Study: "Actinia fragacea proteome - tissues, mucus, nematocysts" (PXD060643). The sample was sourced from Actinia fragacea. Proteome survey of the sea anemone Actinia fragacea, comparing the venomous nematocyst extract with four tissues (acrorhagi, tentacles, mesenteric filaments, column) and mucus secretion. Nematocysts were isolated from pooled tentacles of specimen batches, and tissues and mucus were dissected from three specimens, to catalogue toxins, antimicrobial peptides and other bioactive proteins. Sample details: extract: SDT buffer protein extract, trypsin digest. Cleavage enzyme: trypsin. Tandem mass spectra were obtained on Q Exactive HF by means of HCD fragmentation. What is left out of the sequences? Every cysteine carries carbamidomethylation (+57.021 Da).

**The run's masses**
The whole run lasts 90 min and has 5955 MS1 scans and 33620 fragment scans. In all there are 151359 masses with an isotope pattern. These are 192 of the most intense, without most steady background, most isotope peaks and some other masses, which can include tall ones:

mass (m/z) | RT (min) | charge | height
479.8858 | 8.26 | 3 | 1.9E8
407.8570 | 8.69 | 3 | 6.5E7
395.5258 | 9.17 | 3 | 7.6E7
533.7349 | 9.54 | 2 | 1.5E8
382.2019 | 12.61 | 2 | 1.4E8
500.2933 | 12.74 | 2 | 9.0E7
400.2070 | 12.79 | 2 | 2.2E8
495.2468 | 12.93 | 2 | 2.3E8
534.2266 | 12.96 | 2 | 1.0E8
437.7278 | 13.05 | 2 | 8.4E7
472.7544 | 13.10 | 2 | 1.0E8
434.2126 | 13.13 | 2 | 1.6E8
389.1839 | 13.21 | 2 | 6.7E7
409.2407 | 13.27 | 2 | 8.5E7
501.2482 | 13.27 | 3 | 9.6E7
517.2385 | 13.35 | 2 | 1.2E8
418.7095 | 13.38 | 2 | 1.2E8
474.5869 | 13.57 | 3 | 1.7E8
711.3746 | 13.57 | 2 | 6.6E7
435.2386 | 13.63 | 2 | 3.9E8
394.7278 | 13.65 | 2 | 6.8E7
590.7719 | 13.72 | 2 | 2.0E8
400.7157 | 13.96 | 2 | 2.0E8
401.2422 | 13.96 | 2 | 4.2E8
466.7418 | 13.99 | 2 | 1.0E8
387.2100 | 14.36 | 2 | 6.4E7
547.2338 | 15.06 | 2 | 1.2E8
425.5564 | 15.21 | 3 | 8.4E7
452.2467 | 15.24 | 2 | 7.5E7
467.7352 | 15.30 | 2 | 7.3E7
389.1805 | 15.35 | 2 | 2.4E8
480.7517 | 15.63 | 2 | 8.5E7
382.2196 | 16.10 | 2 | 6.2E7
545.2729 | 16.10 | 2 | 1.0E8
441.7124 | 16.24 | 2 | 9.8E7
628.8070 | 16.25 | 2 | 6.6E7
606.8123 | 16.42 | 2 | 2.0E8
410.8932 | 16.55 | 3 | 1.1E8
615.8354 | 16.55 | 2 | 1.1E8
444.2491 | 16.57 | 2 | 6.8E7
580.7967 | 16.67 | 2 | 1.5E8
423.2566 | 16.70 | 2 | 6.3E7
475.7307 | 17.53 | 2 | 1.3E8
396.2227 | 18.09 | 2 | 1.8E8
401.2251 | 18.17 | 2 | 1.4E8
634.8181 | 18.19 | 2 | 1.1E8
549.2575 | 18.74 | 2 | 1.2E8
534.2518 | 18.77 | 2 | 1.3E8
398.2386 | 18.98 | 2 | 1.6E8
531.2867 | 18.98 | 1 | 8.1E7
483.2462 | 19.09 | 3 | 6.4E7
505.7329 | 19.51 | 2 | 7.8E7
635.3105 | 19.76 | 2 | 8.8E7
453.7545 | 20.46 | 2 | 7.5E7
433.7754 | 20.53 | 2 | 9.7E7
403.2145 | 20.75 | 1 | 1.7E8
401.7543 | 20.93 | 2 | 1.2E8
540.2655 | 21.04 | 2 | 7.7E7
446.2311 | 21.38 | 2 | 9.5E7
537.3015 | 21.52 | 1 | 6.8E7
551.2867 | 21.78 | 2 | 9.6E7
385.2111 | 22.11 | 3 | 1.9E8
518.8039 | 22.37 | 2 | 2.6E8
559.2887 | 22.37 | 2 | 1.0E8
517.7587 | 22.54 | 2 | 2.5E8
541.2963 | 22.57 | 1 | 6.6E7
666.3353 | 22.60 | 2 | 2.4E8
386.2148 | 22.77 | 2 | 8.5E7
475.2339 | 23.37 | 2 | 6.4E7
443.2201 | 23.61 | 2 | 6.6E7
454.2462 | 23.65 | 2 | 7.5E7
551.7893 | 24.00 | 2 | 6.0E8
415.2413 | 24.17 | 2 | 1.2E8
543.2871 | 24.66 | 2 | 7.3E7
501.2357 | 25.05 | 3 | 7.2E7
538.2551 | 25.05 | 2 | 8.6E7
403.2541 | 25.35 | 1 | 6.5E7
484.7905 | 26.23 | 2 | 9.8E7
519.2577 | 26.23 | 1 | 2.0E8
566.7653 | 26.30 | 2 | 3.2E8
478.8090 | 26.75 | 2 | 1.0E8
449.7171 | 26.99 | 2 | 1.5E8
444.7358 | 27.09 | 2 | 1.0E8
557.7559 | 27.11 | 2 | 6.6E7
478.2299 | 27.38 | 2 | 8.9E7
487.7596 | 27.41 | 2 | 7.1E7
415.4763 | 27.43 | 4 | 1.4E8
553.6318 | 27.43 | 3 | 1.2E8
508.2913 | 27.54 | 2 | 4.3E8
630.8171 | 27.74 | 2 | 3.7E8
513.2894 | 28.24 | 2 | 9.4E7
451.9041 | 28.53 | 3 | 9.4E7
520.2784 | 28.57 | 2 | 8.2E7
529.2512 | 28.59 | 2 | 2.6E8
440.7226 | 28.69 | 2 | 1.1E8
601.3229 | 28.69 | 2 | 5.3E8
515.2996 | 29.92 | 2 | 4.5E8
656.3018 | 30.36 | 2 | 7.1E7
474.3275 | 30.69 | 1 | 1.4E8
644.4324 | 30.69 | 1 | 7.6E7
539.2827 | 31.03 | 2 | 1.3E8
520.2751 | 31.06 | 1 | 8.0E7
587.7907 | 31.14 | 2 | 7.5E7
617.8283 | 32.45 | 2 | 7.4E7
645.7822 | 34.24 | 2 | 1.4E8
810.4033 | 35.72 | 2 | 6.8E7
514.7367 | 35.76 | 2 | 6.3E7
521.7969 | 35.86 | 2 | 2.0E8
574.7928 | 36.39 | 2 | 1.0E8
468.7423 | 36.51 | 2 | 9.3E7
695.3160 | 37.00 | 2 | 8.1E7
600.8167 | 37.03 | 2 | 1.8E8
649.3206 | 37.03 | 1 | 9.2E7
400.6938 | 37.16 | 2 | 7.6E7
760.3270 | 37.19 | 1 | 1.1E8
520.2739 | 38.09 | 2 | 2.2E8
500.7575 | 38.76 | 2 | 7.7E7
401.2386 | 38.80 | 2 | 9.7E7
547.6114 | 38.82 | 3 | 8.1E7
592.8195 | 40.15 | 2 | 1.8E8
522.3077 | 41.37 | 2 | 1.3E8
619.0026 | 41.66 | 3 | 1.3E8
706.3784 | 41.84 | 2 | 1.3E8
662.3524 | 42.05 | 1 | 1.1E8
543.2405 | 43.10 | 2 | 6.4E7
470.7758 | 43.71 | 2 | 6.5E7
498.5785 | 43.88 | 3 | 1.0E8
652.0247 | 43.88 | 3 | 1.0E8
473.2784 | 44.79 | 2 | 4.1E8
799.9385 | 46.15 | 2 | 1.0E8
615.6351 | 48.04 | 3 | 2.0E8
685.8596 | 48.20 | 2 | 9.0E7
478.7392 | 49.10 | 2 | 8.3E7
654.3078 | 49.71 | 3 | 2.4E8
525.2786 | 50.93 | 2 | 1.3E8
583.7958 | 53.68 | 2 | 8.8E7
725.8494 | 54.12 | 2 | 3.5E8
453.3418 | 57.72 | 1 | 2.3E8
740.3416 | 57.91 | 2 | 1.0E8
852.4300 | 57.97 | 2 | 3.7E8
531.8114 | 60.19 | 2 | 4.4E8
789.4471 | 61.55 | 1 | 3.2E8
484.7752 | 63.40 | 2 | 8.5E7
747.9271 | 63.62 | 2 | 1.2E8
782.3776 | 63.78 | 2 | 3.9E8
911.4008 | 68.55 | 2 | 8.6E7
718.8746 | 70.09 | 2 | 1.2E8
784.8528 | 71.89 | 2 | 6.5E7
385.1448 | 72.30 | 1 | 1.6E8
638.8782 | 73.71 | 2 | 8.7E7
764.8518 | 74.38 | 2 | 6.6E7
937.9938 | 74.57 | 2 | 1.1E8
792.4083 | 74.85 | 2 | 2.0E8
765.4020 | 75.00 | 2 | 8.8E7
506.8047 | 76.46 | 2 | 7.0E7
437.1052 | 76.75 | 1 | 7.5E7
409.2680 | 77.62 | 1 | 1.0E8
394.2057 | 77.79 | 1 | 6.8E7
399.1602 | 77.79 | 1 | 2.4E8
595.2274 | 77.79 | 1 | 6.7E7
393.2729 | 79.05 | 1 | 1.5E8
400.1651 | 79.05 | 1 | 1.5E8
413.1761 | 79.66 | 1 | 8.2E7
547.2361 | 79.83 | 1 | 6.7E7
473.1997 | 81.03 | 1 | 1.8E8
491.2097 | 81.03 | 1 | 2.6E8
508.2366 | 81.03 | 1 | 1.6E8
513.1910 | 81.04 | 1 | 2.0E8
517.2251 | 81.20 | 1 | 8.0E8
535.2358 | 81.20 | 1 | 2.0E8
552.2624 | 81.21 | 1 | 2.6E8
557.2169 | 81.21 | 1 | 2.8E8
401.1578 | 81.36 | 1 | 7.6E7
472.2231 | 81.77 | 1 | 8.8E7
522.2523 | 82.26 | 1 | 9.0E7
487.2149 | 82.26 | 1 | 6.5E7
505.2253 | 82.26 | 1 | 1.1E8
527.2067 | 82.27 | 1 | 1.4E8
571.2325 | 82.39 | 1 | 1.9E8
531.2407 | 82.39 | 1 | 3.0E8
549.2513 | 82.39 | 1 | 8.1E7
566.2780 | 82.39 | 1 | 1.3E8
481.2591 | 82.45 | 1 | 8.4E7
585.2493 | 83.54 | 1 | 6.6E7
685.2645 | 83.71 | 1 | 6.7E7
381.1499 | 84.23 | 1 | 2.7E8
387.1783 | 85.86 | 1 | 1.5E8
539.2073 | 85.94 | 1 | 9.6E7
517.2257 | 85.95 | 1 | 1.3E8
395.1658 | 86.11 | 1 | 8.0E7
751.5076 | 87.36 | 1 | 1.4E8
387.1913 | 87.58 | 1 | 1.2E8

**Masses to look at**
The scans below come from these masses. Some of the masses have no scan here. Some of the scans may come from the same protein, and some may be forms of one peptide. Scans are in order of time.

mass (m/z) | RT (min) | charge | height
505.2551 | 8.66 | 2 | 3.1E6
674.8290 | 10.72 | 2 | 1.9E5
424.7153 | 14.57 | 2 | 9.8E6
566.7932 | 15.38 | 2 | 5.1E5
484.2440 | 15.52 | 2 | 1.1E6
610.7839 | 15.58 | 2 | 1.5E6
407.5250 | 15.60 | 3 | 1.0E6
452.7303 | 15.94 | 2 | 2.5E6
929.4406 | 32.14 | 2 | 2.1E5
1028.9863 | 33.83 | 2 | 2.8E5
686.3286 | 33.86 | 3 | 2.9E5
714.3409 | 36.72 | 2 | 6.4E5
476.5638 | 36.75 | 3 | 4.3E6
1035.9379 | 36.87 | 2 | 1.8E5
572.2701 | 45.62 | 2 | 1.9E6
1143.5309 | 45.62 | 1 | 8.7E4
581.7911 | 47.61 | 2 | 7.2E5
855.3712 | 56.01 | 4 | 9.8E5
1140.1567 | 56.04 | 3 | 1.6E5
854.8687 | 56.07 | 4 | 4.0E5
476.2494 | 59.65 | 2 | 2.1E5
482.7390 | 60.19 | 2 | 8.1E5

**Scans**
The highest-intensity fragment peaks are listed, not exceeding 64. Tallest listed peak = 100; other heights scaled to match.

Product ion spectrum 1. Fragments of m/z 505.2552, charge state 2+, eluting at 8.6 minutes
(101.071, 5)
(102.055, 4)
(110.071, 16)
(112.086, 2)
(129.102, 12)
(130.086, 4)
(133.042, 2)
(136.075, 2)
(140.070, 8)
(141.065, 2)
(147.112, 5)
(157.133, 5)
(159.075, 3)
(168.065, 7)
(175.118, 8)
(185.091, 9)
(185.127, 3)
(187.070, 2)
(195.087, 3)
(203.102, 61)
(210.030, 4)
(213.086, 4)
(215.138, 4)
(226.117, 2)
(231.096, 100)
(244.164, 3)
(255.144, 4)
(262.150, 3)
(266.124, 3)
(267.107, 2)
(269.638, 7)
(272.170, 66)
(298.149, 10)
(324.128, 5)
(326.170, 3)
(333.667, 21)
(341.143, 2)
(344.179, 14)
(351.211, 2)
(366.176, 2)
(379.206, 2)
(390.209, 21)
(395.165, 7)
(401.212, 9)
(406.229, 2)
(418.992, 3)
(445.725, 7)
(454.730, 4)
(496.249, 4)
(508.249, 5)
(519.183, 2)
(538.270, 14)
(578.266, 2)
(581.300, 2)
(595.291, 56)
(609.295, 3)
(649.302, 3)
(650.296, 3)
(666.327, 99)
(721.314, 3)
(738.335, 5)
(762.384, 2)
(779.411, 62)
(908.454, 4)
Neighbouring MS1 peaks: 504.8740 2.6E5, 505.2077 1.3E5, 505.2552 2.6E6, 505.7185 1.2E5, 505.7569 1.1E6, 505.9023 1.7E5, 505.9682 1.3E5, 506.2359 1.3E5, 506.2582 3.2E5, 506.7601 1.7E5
Top candidate: TEIAGHEPR, 99%
Marked peaks:
102.055,imm(E)
110.071,imm(H)
112.086,imm(R-NH3)
157.133,internal IA-CO
175.118,y1+
185.127,internal IA
195.087,internal GH
203.102,a2+
213.086,b2-H2O+
231.096,b2+
255.144,y2-NH3+
266.124,internal AGH
267.107,internal HE
269.638,y4++
272.170,y2+
298.149,y5++
324.128,internal GHE
326.170,b3-H2O+
333.667,y6++
344.179,b3+
379.206,internal IAGH
390.209,y7++
395.165,internal AGHE
401.212,y3+
445.725,y8-H2O++
454.730,y8++
496.249,parent-H2O++
538.270,y4+
578.266,y5-NH3+
581.300,a6+
595.291,y5+
609.295,b6+
649.302,y6-NH3+
666.327,y6+
738.335,b7+
762.384,y7-NH3+
779.411,y7+
908.454,y8+

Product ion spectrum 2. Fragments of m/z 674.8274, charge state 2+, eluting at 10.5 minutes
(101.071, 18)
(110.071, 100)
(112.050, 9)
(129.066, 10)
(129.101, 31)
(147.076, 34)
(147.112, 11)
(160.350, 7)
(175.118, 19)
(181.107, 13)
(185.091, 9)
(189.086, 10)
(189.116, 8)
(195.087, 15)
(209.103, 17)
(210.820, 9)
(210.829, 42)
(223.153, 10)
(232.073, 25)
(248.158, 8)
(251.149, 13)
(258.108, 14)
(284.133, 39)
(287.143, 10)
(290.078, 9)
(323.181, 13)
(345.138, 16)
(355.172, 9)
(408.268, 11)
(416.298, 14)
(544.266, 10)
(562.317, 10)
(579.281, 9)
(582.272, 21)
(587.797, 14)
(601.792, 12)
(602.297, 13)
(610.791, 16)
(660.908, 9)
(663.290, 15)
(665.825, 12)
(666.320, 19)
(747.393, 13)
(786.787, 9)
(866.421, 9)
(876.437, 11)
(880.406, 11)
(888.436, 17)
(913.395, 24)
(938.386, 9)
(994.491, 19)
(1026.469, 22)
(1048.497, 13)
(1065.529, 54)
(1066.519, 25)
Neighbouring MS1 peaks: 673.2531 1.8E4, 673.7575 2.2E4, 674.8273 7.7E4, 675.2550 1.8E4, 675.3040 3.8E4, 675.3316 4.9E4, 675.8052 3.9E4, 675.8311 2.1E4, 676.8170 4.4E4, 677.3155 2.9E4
Top candidate: KGHLDDSLQAHQ, 90%
Marked peaks:
101.071,imm(Q)
110.071,imm(H)
129.066,y1-H2O+
147.076,y1+
181.107,internal AH-CO
195.087,internal GH
209.103,internal AH
223.153,internal HL-CO
251.149,internal HL
284.133,y2+
323.181,b3+
355.172,y3+
579.281,y5-NH3+
582.272,y10++
601.792,b11++
602.297,b11++ 13C
610.791,y11++
665.825,parent-H2O++
666.320,b6+
866.421,b8+
913.395,y8+
994.491,b9+
1026.469,y9+
1048.497,b10-NH3+
1065.529,b10+

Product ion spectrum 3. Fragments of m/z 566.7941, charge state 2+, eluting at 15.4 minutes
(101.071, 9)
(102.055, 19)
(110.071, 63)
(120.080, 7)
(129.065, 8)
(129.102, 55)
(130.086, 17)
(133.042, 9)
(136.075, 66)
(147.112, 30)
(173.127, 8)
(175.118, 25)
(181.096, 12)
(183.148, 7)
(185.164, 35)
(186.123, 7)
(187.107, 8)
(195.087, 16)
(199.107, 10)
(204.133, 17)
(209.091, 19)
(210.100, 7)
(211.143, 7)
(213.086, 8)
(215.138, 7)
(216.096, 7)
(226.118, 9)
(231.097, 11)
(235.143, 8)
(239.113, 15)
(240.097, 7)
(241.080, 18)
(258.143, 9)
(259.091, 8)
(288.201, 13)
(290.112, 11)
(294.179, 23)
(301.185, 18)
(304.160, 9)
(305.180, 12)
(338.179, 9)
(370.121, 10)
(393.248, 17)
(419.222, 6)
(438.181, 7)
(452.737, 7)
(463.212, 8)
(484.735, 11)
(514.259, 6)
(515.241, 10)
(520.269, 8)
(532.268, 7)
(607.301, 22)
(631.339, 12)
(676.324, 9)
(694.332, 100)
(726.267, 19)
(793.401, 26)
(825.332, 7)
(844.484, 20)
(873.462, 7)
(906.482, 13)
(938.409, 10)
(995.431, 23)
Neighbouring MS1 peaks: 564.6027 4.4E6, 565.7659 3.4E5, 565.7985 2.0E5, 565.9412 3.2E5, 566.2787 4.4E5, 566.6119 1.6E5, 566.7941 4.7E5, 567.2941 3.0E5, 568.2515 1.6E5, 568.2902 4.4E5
Top candidate: EPLVSSTNTGK, 99%
Marked peaks:
102.055,a1+
129.102,y1-H2O+
130.086,y1-NH3+
147.112,y1+
186.123,y2-H2O+
187.107,y2-NH3+
199.107,a2+
204.133,y2+
209.091,b2-H2O+
305.180,y3+
419.222,y4+
520.269,y5+
607.301,y6+
676.324,y7-H2O+
694.332,y7+
793.401,y8+
906.482,y9+

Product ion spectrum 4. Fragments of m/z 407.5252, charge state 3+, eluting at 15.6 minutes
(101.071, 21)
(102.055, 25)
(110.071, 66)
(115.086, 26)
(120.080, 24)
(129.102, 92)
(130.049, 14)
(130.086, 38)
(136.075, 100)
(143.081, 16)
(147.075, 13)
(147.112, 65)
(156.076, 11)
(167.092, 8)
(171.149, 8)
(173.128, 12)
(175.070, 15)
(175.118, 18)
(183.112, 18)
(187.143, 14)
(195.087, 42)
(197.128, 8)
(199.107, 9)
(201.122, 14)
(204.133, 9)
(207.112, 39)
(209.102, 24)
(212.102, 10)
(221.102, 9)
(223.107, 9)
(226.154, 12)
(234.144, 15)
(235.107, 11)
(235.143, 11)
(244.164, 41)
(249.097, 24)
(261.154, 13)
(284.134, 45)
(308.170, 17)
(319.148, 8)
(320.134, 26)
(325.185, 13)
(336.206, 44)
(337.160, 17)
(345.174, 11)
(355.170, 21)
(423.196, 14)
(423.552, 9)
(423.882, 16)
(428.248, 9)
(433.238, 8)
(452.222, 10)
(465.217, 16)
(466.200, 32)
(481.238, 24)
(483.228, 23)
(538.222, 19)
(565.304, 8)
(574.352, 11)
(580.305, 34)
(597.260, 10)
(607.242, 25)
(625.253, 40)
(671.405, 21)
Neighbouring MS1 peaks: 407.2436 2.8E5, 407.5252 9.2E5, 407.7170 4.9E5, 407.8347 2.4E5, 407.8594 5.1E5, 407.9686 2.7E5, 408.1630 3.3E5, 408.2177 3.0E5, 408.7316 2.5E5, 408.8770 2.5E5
Compared with scan 2, the neutral mass is about 128.09 Da lighter. Recurring here: that scan's y1+, y2+ and y3+. Shifted by that mass: scan 2's b6+ to 538.222 (b5+ here).
Top candidate: GHLDDSLQAHQ, 99%
Marked peaks:
101.071,imm(Q)
110.071,imm(H)
130.049,y1-NH3+
147.075,y1+
167.092,a2+
195.087,b2+
212.102,b4++
284.134,y2+
308.170,b3+
337.160,y3-H2O+
355.170,y3+
423.196,b4+
465.217,y4-H2O+
466.200,y4-NH3+
483.228,y4+
538.222,b5+
597.260,a6+
607.242,b6-H2O+
625.253,b6+

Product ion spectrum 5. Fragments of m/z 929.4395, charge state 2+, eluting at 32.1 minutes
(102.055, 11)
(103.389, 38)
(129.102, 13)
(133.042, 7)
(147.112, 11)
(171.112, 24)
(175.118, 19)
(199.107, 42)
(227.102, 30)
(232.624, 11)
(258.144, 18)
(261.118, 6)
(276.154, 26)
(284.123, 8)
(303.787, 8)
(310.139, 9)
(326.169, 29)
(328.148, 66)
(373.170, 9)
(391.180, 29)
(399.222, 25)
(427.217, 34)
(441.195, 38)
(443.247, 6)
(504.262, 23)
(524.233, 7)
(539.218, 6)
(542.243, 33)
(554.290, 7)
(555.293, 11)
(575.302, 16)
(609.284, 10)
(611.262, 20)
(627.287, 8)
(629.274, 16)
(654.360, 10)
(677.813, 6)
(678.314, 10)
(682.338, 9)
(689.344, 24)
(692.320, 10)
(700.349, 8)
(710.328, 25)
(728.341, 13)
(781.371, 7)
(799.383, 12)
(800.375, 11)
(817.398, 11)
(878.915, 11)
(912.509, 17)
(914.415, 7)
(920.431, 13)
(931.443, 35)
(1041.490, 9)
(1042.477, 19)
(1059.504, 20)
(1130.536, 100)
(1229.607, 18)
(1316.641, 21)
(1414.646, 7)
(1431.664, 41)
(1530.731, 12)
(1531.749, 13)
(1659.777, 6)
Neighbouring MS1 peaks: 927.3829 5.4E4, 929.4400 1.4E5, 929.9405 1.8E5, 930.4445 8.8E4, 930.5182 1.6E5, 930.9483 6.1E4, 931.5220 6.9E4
Top candidate: TPEVDSVAQNQNALDEK, 99%
Marked peaks:
102.055,imm(E)
129.102,y1-H2O+
147.112,y1+
171.112,a2+
199.107,b2+
227.102,internal PE
258.144,y2-H2O+
276.154,y2+
310.139,b3-H2O+
326.169,internal PEV
328.148,b3+
373.170,y3-H2O+
391.180,y3+
399.222,a4+
427.217,b4+
441.195,internal PEVD
504.262,y4+
524.233,b5-H2O+
542.243,b5+
575.302,y5+
611.262,b6-H2O+
629.274,b6+
689.344,y6+
700.349,a7+
710.328,b7-H2O+
728.341,b7+
781.371,b8-H2O+
799.383,b8+
800.375,y7-NH3+
817.398,y7+
878.915,y16++
914.415,y8-NH3+
920.431,parent-H2O++
931.443,y8+
1041.490,b10+
1042.477,y9-NH3+
1059.504,y9+
1130.536,y10+
1229.607,y11+
1316.641,y12+
1414.646,y13-NH3+
1431.664,y13+
1530.731,y14+
1659.777,y15+

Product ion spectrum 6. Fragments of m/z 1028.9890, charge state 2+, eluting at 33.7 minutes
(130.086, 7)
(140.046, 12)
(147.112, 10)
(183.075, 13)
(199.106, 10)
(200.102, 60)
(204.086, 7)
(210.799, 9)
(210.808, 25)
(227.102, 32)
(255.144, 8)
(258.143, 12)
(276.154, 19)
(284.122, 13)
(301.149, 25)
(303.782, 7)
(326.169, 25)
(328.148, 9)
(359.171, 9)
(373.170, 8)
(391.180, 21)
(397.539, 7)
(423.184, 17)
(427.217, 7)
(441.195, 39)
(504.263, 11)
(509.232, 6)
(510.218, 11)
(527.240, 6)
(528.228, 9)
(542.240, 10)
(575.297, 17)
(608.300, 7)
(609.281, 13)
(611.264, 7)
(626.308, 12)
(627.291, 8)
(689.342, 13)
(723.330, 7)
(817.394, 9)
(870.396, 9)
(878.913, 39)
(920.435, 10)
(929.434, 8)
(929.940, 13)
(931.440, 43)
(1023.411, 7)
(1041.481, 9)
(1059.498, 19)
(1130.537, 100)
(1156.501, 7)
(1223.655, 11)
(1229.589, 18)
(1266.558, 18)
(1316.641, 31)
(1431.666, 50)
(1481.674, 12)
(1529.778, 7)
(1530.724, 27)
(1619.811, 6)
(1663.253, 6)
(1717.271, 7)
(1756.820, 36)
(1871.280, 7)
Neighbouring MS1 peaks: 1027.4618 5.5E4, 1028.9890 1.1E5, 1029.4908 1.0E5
Compared with scan 5, the neutral mass is about 199.10 Da heavier. The peaks in common include that scan's y8+, y9+, y10+, y11+, y12+, y13+, y14+ and y16++. Shifted by that mass: that scan's b3+ to 527.240 (b5+ here), b4+ to 626.308 (b6+ here).
Top candidate: AQTPEVDSVAQNQNALDEK, 99%
Marked peaks:
130.086,y1-NH3+
147.112,y1+
183.075,b2-NH3+
199.106,internal TP
200.102,b2+
227.102,internal PE
258.143,y2-H2O+
276.154,y2+
284.122,b3-NH3+
301.149,b3+
326.169,internal PEV
328.148,internal TPE
373.170,y3-H2O+
391.180,y3+
427.217,internal TPEV
441.195,internal PEVD
504.263,y4+
509.232,b5-H2O+
510.218,b5-NH3+
527.240,b5+
528.228,internal PEVDS
575.297,y5+
608.300,b6-H2O+
609.281,b6-NH3+
626.308,b6+
627.291,internal PEVDSV
689.342,y6+
723.330,b7-H2O+
817.394,y7+
870.396,y16-NH3++
878.913,y16++
920.435,y17-H2O++
929.434,y17++
929.940,y17++ 13C
931.440,y8+
1041.481,y9-H2O+
1059.498,y9+
1130.537,y10+
1229.589,y11+
1316.641,y12+
1431.666,y13+
1530.724,y14+
1756.820,y16+

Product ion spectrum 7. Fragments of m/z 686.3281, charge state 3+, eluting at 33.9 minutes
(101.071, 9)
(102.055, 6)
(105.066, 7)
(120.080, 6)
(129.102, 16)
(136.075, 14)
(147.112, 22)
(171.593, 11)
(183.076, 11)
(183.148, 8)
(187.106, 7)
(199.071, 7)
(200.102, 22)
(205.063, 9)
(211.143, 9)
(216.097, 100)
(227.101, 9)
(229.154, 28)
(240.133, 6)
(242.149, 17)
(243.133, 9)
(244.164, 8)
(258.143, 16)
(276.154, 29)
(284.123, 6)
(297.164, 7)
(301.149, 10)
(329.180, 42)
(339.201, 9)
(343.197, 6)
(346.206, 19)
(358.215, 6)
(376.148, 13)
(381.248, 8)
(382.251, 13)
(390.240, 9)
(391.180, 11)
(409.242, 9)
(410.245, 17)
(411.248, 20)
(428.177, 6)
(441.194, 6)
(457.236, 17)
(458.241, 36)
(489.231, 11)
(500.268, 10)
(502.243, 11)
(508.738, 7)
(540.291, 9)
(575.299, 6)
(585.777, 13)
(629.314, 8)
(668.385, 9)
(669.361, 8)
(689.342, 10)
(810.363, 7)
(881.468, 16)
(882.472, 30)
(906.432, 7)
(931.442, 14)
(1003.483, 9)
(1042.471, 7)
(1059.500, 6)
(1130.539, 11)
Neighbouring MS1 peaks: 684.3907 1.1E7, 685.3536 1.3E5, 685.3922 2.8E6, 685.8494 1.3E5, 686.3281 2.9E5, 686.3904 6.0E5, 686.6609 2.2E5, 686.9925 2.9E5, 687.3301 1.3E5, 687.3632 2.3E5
The same neutral mass as scan 6, at another charge and at about the same time. The peaks in common include that scan's y1+, y2+, y3+, y5+, y6+, y8+, y9+ and y10+.
Top candidate: AQTPEVDSVAQNQNALDEK, 99%
Marked peaks:
101.071,imm(Q)
102.055,imm(E)
129.102,y1-H2O+
147.112,y1+
183.076,b2-NH3+
200.102,b2+
258.143,y2-H2O+
276.154,y2+
284.123,b3-NH3+
301.149,b3+
391.180,y3+
441.194,internal PEVD
575.299,y5+
689.342,y6+
810.363,b8-H2O+
931.442,y8+
1042.471,y9-NH3+
1059.500,y9+
1130.539,y10+

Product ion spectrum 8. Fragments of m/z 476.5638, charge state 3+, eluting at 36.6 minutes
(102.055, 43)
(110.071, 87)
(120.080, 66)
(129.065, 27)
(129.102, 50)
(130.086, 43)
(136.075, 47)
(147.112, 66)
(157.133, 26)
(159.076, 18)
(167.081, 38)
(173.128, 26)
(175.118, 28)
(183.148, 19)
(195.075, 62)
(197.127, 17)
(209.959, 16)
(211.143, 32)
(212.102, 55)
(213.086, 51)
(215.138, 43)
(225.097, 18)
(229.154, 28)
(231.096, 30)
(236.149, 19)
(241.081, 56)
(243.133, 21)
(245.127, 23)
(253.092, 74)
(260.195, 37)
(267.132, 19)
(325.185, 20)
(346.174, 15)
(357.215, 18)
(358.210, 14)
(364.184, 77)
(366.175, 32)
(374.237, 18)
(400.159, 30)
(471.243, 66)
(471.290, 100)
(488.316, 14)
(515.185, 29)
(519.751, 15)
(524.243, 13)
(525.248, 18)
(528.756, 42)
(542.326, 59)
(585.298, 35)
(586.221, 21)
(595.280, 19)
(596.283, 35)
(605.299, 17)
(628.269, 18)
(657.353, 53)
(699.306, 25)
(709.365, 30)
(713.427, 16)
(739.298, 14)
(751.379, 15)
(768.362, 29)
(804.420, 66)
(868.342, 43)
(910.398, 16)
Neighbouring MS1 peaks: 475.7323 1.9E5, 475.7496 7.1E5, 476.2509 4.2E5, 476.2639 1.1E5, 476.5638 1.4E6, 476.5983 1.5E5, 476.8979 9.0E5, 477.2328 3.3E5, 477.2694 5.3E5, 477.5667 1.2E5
Top candidate: EELDHFDAPNIK, 99%
Marked peaks:
102.055,a1+
110.071,imm(H)
120.080,imm(F)
129.102,y1-H2O+
130.086,y1-NH3+
147.112,y1+
212.102,internal PN
215.138,internal EL-CO
225.097,internal DH-CO
231.096,a2+
236.149,y4++
241.081,b2-H2O+
243.133,internal EL
253.092,internal DH
260.195,y2+
325.185,internal PNI
357.215,y3-NH3+
366.175,internal LDH
374.237,y3+
400.159,internal DHF
471.243,y8++
471.290,y4+
515.185,internal DHFD
519.751,y9-H2O++
528.756,y9++
542.326,y5+
585.298,y10++
657.353,y6+
804.420,y7+
868.342,b7-H2O+

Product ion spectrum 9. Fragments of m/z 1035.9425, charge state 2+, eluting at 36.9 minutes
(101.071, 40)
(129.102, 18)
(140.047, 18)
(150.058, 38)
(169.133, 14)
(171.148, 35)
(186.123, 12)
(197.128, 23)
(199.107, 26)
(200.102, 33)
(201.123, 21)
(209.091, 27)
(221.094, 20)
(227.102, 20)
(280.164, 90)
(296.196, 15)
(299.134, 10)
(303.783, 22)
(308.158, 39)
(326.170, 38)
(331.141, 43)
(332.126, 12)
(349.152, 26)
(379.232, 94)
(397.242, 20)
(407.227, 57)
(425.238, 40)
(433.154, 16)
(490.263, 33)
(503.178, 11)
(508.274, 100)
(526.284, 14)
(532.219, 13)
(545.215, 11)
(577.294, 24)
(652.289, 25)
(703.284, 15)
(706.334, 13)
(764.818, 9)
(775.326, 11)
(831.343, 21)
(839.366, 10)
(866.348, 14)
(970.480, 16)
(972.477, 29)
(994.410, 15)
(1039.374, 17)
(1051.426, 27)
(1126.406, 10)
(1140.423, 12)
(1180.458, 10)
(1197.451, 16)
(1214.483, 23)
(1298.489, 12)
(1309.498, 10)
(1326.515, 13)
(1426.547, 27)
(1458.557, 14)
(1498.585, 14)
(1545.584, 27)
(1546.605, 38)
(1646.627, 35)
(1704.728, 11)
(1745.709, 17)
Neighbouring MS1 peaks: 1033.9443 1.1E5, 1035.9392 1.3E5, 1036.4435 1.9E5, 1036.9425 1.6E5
Top candidate: EPVVTSEDYGKDEDSAQAM, 99%
Marked peaks:
101.071,imm(Q)
150.058,y1+
169.133,internal PV-CO
186.123,internal GK
197.128,internal PV
199.107,a2+
200.102,internal AQ
201.123,internal VT
209.091,b2-H2O+
221.094,y2+
227.102,b2+
296.196,internal PVV
308.158,b3-H2O+
326.170,b3+
331.141,y3-H2O+
332.126,y3-NH3+
349.152,y3+
397.242,a4+
407.227,b4-H2O+
425.238,b4+
433.154,internal TSED
508.274,b5-H2O+
526.284,b5+
652.289,b12-NH3++
839.366,b8-H2O+
994.410,y9+
1051.426,y10+
1214.483,y11+
1458.557,y13+
1545.584,y14+
1646.627,y15+
1704.728,b16-H2O+
1745.709,y16+

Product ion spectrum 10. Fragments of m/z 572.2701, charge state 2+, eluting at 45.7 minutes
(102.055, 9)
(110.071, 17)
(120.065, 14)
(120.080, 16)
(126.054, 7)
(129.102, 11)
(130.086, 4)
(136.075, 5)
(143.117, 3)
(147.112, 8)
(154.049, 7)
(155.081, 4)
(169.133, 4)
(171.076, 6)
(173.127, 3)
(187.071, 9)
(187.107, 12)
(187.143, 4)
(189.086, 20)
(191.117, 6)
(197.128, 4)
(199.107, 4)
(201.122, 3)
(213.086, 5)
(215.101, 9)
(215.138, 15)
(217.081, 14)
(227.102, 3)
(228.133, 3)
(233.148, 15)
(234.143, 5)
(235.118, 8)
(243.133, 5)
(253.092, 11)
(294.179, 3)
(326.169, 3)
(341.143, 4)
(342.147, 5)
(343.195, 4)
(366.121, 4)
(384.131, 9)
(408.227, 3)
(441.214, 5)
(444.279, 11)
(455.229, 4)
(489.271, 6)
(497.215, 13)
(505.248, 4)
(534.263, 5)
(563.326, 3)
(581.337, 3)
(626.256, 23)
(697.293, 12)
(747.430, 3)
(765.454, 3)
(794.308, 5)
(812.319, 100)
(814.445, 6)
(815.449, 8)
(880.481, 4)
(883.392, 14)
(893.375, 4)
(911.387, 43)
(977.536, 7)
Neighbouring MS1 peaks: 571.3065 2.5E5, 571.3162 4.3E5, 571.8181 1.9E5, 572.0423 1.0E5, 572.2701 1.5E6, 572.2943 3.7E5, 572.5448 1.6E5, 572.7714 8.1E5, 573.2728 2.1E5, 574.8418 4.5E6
Top candidate: HDMLEADVIT, 99%
Marked peaks:
102.055,y1-H2O+
110.071,imm(H)
120.065,y1+
187.071,internal AD
187.107,internal DV-CO
215.101,internal DV
215.138,y2-H2O+
233.148,y2+
243.133,internal LE
253.092,b2+
366.121,b3-H2O+
384.131,b3+
497.215,b4+
626.256,b5+
697.293,b6+
794.308,b7-H2O+
812.319,b7+
883.392,a8+
893.375,b8-H2O+
911.387,b8+

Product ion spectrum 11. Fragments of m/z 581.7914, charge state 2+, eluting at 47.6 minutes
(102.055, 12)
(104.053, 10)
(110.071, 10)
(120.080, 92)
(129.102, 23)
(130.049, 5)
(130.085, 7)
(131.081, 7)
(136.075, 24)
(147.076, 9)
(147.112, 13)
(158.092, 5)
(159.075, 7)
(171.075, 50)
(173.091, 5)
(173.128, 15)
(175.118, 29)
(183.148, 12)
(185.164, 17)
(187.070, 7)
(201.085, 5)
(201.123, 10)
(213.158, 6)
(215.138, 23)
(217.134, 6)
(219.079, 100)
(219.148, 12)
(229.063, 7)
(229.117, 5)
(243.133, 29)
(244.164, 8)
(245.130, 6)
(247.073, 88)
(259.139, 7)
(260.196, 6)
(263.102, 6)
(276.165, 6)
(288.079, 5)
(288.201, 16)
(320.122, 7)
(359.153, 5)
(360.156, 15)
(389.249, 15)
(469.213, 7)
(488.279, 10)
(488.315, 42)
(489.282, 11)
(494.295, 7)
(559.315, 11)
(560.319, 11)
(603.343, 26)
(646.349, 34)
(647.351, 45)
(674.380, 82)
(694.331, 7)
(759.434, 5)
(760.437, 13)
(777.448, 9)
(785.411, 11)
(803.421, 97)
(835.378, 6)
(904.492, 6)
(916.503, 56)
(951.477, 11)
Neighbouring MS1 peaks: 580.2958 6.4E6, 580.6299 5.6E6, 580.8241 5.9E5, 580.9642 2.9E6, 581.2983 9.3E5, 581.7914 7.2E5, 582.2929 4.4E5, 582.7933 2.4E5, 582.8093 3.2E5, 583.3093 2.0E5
Top candidate: DMLEADVITR, 99%
Marked peaks:
102.055,imm(E)
104.053,imm(M)
158.092,y1-NH3+
159.075,internal AD-CO
173.091,internal EA-CO
175.118,y1+
185.164,internal VI-CO
187.070,internal AD
201.085,internal EA
213.158,internal VI
215.138,internal IT
217.134,internal ML-CO
219.079,a2+
229.063,b2-H2O+
243.133,internal LE
245.130,internal ML
247.073,b2+
259.139,y2-NH3+
276.165,y2+
360.156,b3+
389.249,y3+
488.315,y4+
603.343,y5+
674.380,y6+
785.411,y7-H2O+
803.421,y7+
916.503,y8+

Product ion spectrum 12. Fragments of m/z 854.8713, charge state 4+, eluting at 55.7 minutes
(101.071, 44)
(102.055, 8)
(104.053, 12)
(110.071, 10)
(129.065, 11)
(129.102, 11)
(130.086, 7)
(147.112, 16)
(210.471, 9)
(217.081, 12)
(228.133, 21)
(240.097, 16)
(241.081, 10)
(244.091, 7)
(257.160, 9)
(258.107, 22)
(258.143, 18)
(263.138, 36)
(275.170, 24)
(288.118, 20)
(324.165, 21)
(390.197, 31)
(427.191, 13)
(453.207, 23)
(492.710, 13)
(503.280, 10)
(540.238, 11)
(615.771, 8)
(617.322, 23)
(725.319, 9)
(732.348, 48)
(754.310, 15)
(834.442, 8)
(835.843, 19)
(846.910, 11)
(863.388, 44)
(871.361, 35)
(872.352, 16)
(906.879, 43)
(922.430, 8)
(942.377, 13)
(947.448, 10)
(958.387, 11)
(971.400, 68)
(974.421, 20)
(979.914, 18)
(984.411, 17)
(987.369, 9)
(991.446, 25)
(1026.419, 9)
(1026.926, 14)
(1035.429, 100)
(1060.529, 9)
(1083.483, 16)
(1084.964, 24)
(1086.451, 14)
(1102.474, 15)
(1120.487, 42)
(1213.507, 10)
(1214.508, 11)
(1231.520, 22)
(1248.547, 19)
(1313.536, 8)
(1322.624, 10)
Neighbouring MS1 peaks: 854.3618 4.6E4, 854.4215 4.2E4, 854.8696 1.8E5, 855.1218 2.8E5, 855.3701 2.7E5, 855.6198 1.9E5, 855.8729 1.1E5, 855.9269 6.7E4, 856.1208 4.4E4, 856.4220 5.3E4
Top candidate: none found

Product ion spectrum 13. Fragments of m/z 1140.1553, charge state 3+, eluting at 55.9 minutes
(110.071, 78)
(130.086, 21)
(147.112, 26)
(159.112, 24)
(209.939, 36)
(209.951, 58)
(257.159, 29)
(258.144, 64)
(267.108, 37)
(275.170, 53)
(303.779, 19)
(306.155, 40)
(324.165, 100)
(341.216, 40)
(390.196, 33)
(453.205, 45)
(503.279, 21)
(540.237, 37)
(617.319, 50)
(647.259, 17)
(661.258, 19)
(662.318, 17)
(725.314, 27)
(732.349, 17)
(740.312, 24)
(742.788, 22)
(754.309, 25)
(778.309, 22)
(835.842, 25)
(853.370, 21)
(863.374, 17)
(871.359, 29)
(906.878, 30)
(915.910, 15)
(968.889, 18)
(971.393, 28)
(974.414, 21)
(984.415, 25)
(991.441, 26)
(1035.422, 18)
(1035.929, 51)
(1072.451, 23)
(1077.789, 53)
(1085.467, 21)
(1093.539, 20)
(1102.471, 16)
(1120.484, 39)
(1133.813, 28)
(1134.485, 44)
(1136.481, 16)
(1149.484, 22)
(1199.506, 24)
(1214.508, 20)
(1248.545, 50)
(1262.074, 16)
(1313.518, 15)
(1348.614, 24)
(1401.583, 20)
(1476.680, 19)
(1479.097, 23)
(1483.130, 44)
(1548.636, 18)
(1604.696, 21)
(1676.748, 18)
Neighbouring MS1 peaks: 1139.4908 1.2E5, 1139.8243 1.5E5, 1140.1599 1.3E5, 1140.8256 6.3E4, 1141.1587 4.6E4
Top candidate: SVHESGQQMVDDGHYAADQVQEQM(+15.99)DNLDQK, 80%; alternatively SVHESGQQM(+15.99)VDDGHYAADQVQEQMDNLDQK, 15%
The doubt is over which residue is modified.
Marked peaks, assuming the first:
110.071,imm(H)
130.086,y1-NH3+
147.112,y1+
159.112,a2+
257.159,y2-H2O+
258.144,y2-NH3+
267.108,internal HE
275.170,y2+
306.155,b3-H2O+
324.165,b3+
390.196,y3+
453.205,b4+
503.279,y4+
540.237,b5+
617.319,y5+
725.314,b7+
732.349,y6+
754.309,b14++
835.842,b15++
853.370,b8+
871.359,b16++
906.878,b17++
984.415,b9+
1136.481,y9+

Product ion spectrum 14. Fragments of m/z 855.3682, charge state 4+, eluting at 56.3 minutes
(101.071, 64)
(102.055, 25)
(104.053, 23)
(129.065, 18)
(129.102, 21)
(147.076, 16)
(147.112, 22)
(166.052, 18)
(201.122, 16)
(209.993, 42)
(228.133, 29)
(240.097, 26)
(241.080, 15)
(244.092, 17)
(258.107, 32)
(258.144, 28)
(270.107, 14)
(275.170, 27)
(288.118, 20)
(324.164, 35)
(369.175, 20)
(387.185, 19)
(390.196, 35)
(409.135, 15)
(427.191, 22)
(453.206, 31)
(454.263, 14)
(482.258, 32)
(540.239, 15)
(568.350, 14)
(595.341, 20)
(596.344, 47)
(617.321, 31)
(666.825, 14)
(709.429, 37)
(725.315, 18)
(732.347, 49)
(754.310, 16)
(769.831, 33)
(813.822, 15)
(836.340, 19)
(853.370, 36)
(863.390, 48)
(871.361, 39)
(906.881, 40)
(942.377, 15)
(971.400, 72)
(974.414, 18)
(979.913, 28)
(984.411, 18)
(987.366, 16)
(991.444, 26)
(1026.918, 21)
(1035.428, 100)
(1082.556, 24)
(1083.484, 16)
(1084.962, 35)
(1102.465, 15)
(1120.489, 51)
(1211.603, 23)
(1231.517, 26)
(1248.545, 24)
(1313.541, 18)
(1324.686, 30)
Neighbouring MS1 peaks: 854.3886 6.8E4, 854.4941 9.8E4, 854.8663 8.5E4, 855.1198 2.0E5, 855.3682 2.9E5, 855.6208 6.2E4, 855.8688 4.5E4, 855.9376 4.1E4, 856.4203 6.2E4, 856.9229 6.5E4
Top candidate: SVHESGQQMVDDGH(+15.99)YAADQVQEQMDNLDQK, 50%; alternatively SVHESGQQM(+15.99)VDDGHYAADQVQEQMDNLDQK, 45%
The doubt is over which residue is modified.
Marked peaks, assuming the first:
101.071,imm(Q)
102.055,imm(E)
104.053,imm(M)
129.102,y1-H2O+
147.112,y1+
258.107,internal AAD
258.144,y2-NH3+
275.170,y2+
324.164,b3+
390.196,y3+
427.191,b8++
453.206,b4+
540.239,b5+
617.321,y5+
725.315,b7+
732.347,y6+
853.370,b8+
863.390,y7+
974.414,y8-NH3+
984.411,b9+
991.444,y8+
1083.484,b10+
1120.489,y9+
1231.517,y10-NH3+
1248.545,y10+
1313.541,b12+

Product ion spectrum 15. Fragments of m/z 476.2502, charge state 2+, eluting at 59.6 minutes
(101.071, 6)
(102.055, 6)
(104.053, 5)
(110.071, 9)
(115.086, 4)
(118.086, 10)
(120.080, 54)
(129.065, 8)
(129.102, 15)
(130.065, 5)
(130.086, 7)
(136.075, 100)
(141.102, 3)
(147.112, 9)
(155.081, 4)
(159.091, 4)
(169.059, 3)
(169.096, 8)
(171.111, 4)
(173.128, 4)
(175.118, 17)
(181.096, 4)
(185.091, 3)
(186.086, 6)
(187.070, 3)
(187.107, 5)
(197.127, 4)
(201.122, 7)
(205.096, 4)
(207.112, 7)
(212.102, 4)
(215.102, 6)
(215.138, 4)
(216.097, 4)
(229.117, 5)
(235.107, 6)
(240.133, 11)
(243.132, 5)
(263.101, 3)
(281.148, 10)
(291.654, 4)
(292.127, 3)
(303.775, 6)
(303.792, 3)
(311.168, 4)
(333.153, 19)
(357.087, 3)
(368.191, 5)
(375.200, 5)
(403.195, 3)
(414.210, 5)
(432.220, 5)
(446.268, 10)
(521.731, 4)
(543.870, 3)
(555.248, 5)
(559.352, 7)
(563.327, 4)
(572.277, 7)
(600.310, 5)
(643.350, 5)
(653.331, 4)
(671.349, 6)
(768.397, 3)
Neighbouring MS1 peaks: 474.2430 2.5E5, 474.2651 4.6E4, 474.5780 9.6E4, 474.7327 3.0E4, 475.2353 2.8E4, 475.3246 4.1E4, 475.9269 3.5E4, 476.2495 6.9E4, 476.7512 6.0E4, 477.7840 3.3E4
Top candidate: QGFVPAAYV, 99%
Marked peaks:
101.071,a1+
118.086,y1+
120.080,imm(F)
136.075,imm(Y)
141.102,internal PA-CO
169.059,b2-NH3+
169.096,internal PA
186.086,b2+
197.127,internal VP
205.096,internal GF
207.112,internal AY-CO
235.107,internal AY
240.133,internal PAA
281.148,y2+
333.153,b3+
403.195,internal PAAY
414.210,b4-H2O+
432.220,b4+
600.310,b6+
643.350,a7+
653.331,b7-H2O+
671.349,b7+

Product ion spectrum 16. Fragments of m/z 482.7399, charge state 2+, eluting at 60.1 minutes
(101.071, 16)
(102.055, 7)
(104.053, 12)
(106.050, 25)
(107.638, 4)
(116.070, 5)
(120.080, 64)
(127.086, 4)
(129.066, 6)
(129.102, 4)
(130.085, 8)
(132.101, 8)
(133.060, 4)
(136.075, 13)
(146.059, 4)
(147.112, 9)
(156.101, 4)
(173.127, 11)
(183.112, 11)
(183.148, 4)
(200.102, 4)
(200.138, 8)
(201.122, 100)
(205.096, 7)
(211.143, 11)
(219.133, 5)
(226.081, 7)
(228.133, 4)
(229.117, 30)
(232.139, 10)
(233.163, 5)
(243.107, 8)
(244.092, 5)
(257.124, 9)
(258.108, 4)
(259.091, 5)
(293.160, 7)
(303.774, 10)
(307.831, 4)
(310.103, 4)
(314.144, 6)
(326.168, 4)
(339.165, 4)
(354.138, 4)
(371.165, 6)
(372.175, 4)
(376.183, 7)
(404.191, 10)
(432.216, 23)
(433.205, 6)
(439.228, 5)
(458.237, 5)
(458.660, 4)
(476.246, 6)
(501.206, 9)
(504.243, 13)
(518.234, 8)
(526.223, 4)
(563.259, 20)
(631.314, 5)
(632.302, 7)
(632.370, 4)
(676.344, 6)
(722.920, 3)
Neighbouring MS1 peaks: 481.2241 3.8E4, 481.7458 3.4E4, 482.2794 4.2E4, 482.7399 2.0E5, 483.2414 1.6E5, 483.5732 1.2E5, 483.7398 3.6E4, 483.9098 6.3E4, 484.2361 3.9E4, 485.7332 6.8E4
Top candidate: DLFGAQNLS, 99%
Marked peaks:
101.071,imm(Q)
106.050,y1+
120.080,imm(F)
201.122,a2+
219.133,y2+
229.117,b2+
257.124,internal GAQ
314.144,internal AQN
371.165,internal GAQN
376.183,b3+
404.191,internal FGAQ
433.205,b4+
476.246,a5+
504.243,b5+
632.302,b6+

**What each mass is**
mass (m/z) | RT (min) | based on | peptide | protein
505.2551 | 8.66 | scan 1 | TEIAGHEPR | Spectrin alpha chain, non-erythrocytic 1-like (A0A6P8J9G7)
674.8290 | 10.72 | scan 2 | KGHLDDSLQAHQ | Spectrin alpha chain, non-erythrocytic 1-like (A0A6P8J9G7)
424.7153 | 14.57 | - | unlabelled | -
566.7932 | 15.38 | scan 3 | EPLVSSTNTGK | Spectrin alpha chain, non-erythrocytic 1-like (A0A6P8J9G7)
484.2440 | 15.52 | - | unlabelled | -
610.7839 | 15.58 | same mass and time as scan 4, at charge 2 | GHLDDSLQAHQ | Spectrin alpha chain, non-erythrocytic 1-like (A0A6P8J9G7)
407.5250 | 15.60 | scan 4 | GHLDDSLQAHQ | Spectrin alpha chain, non-erythrocytic 1-like (A0A6P8J9G7)
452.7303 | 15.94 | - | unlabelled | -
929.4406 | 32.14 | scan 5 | TPEVDSVAQNQNALDEK | Spectrin alpha chain, non-erythrocytic 1-like (A0A6P8J9G7)
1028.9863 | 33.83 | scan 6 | AQTPEVDSVAQNQNALDEK | Spectrin alpha chain, non-erythrocytic 1-like (A0A6P8J9G7)
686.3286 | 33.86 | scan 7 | AQTPEVDSVAQNQNALDEK | Spectrin alpha chain, non-erythrocytic 1-like (A0A6P8J9G7)
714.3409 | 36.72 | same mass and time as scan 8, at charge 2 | EELDHFDAPNIK | Spectrin alpha chain, non-erythrocytic 1-like (A0A6P8J9G7)
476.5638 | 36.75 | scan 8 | EELDHFDAPNIK | Spectrin alpha chain, non-erythrocytic 1-like (A0A6P8J9G7)
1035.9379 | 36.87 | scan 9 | EPVVTSEDYGKDEDSAQAM | Spectrin alpha chain, non-erythrocytic 1-like (A0A6P8J9G7)
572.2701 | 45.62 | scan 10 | HDMLEADVIT | Spectrin alpha chain, non-erythrocytic 1-like (A0A6P8J9G7)
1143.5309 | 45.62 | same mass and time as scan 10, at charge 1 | HDMLEADVIT | Spectrin alpha chain, non-erythrocytic 1-like (A0A6P8J9G7)
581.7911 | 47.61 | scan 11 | DMLEADVITR | Spectrin alpha chain, non-erythrocytic 1-like (A0A6P8J9G7)
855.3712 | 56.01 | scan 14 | SVHESGQQMVDDGH(+15.99)YAADQVQEQMDNLDQK (site uncertain) | Spectrin alpha chain, non-erythrocytic 1-like (A0A6P8J9G7)
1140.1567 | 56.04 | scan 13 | SVHESGQQMVDDGHYAADQVQEQM(+15.99)DNLDQK (site uncertain) | Spectrin alpha chain, non-erythrocytic 1-like (A0A6P8J9G7)
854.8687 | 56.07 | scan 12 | unlabelled | -
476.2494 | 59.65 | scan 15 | QGFVPAAYV | Spectrin alpha chain, non-erythrocytic 1-like (A0A6P8J9G7)
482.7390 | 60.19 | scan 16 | DLFGAQNLS | Spectrin alpha chain, non-erythrocytic 1-like (A0A6P8J9G7)

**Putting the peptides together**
- Scans 1, 2, 3, 4, 5, 6, 7, 8, 9, 10, 11, 13, 14, 15 and 16: 13 peptides of Spectrin alpha chain, non-erythrocytic 1-like (LOC116308157, A0A6P8J9G7, Actinia tenebrosa). These scans cover residues 723-733, 748-759, 807-826, 834-842, 845-874, 886-897, 913-931, 1015-1023 and 1037-1055 of its 2414 residues.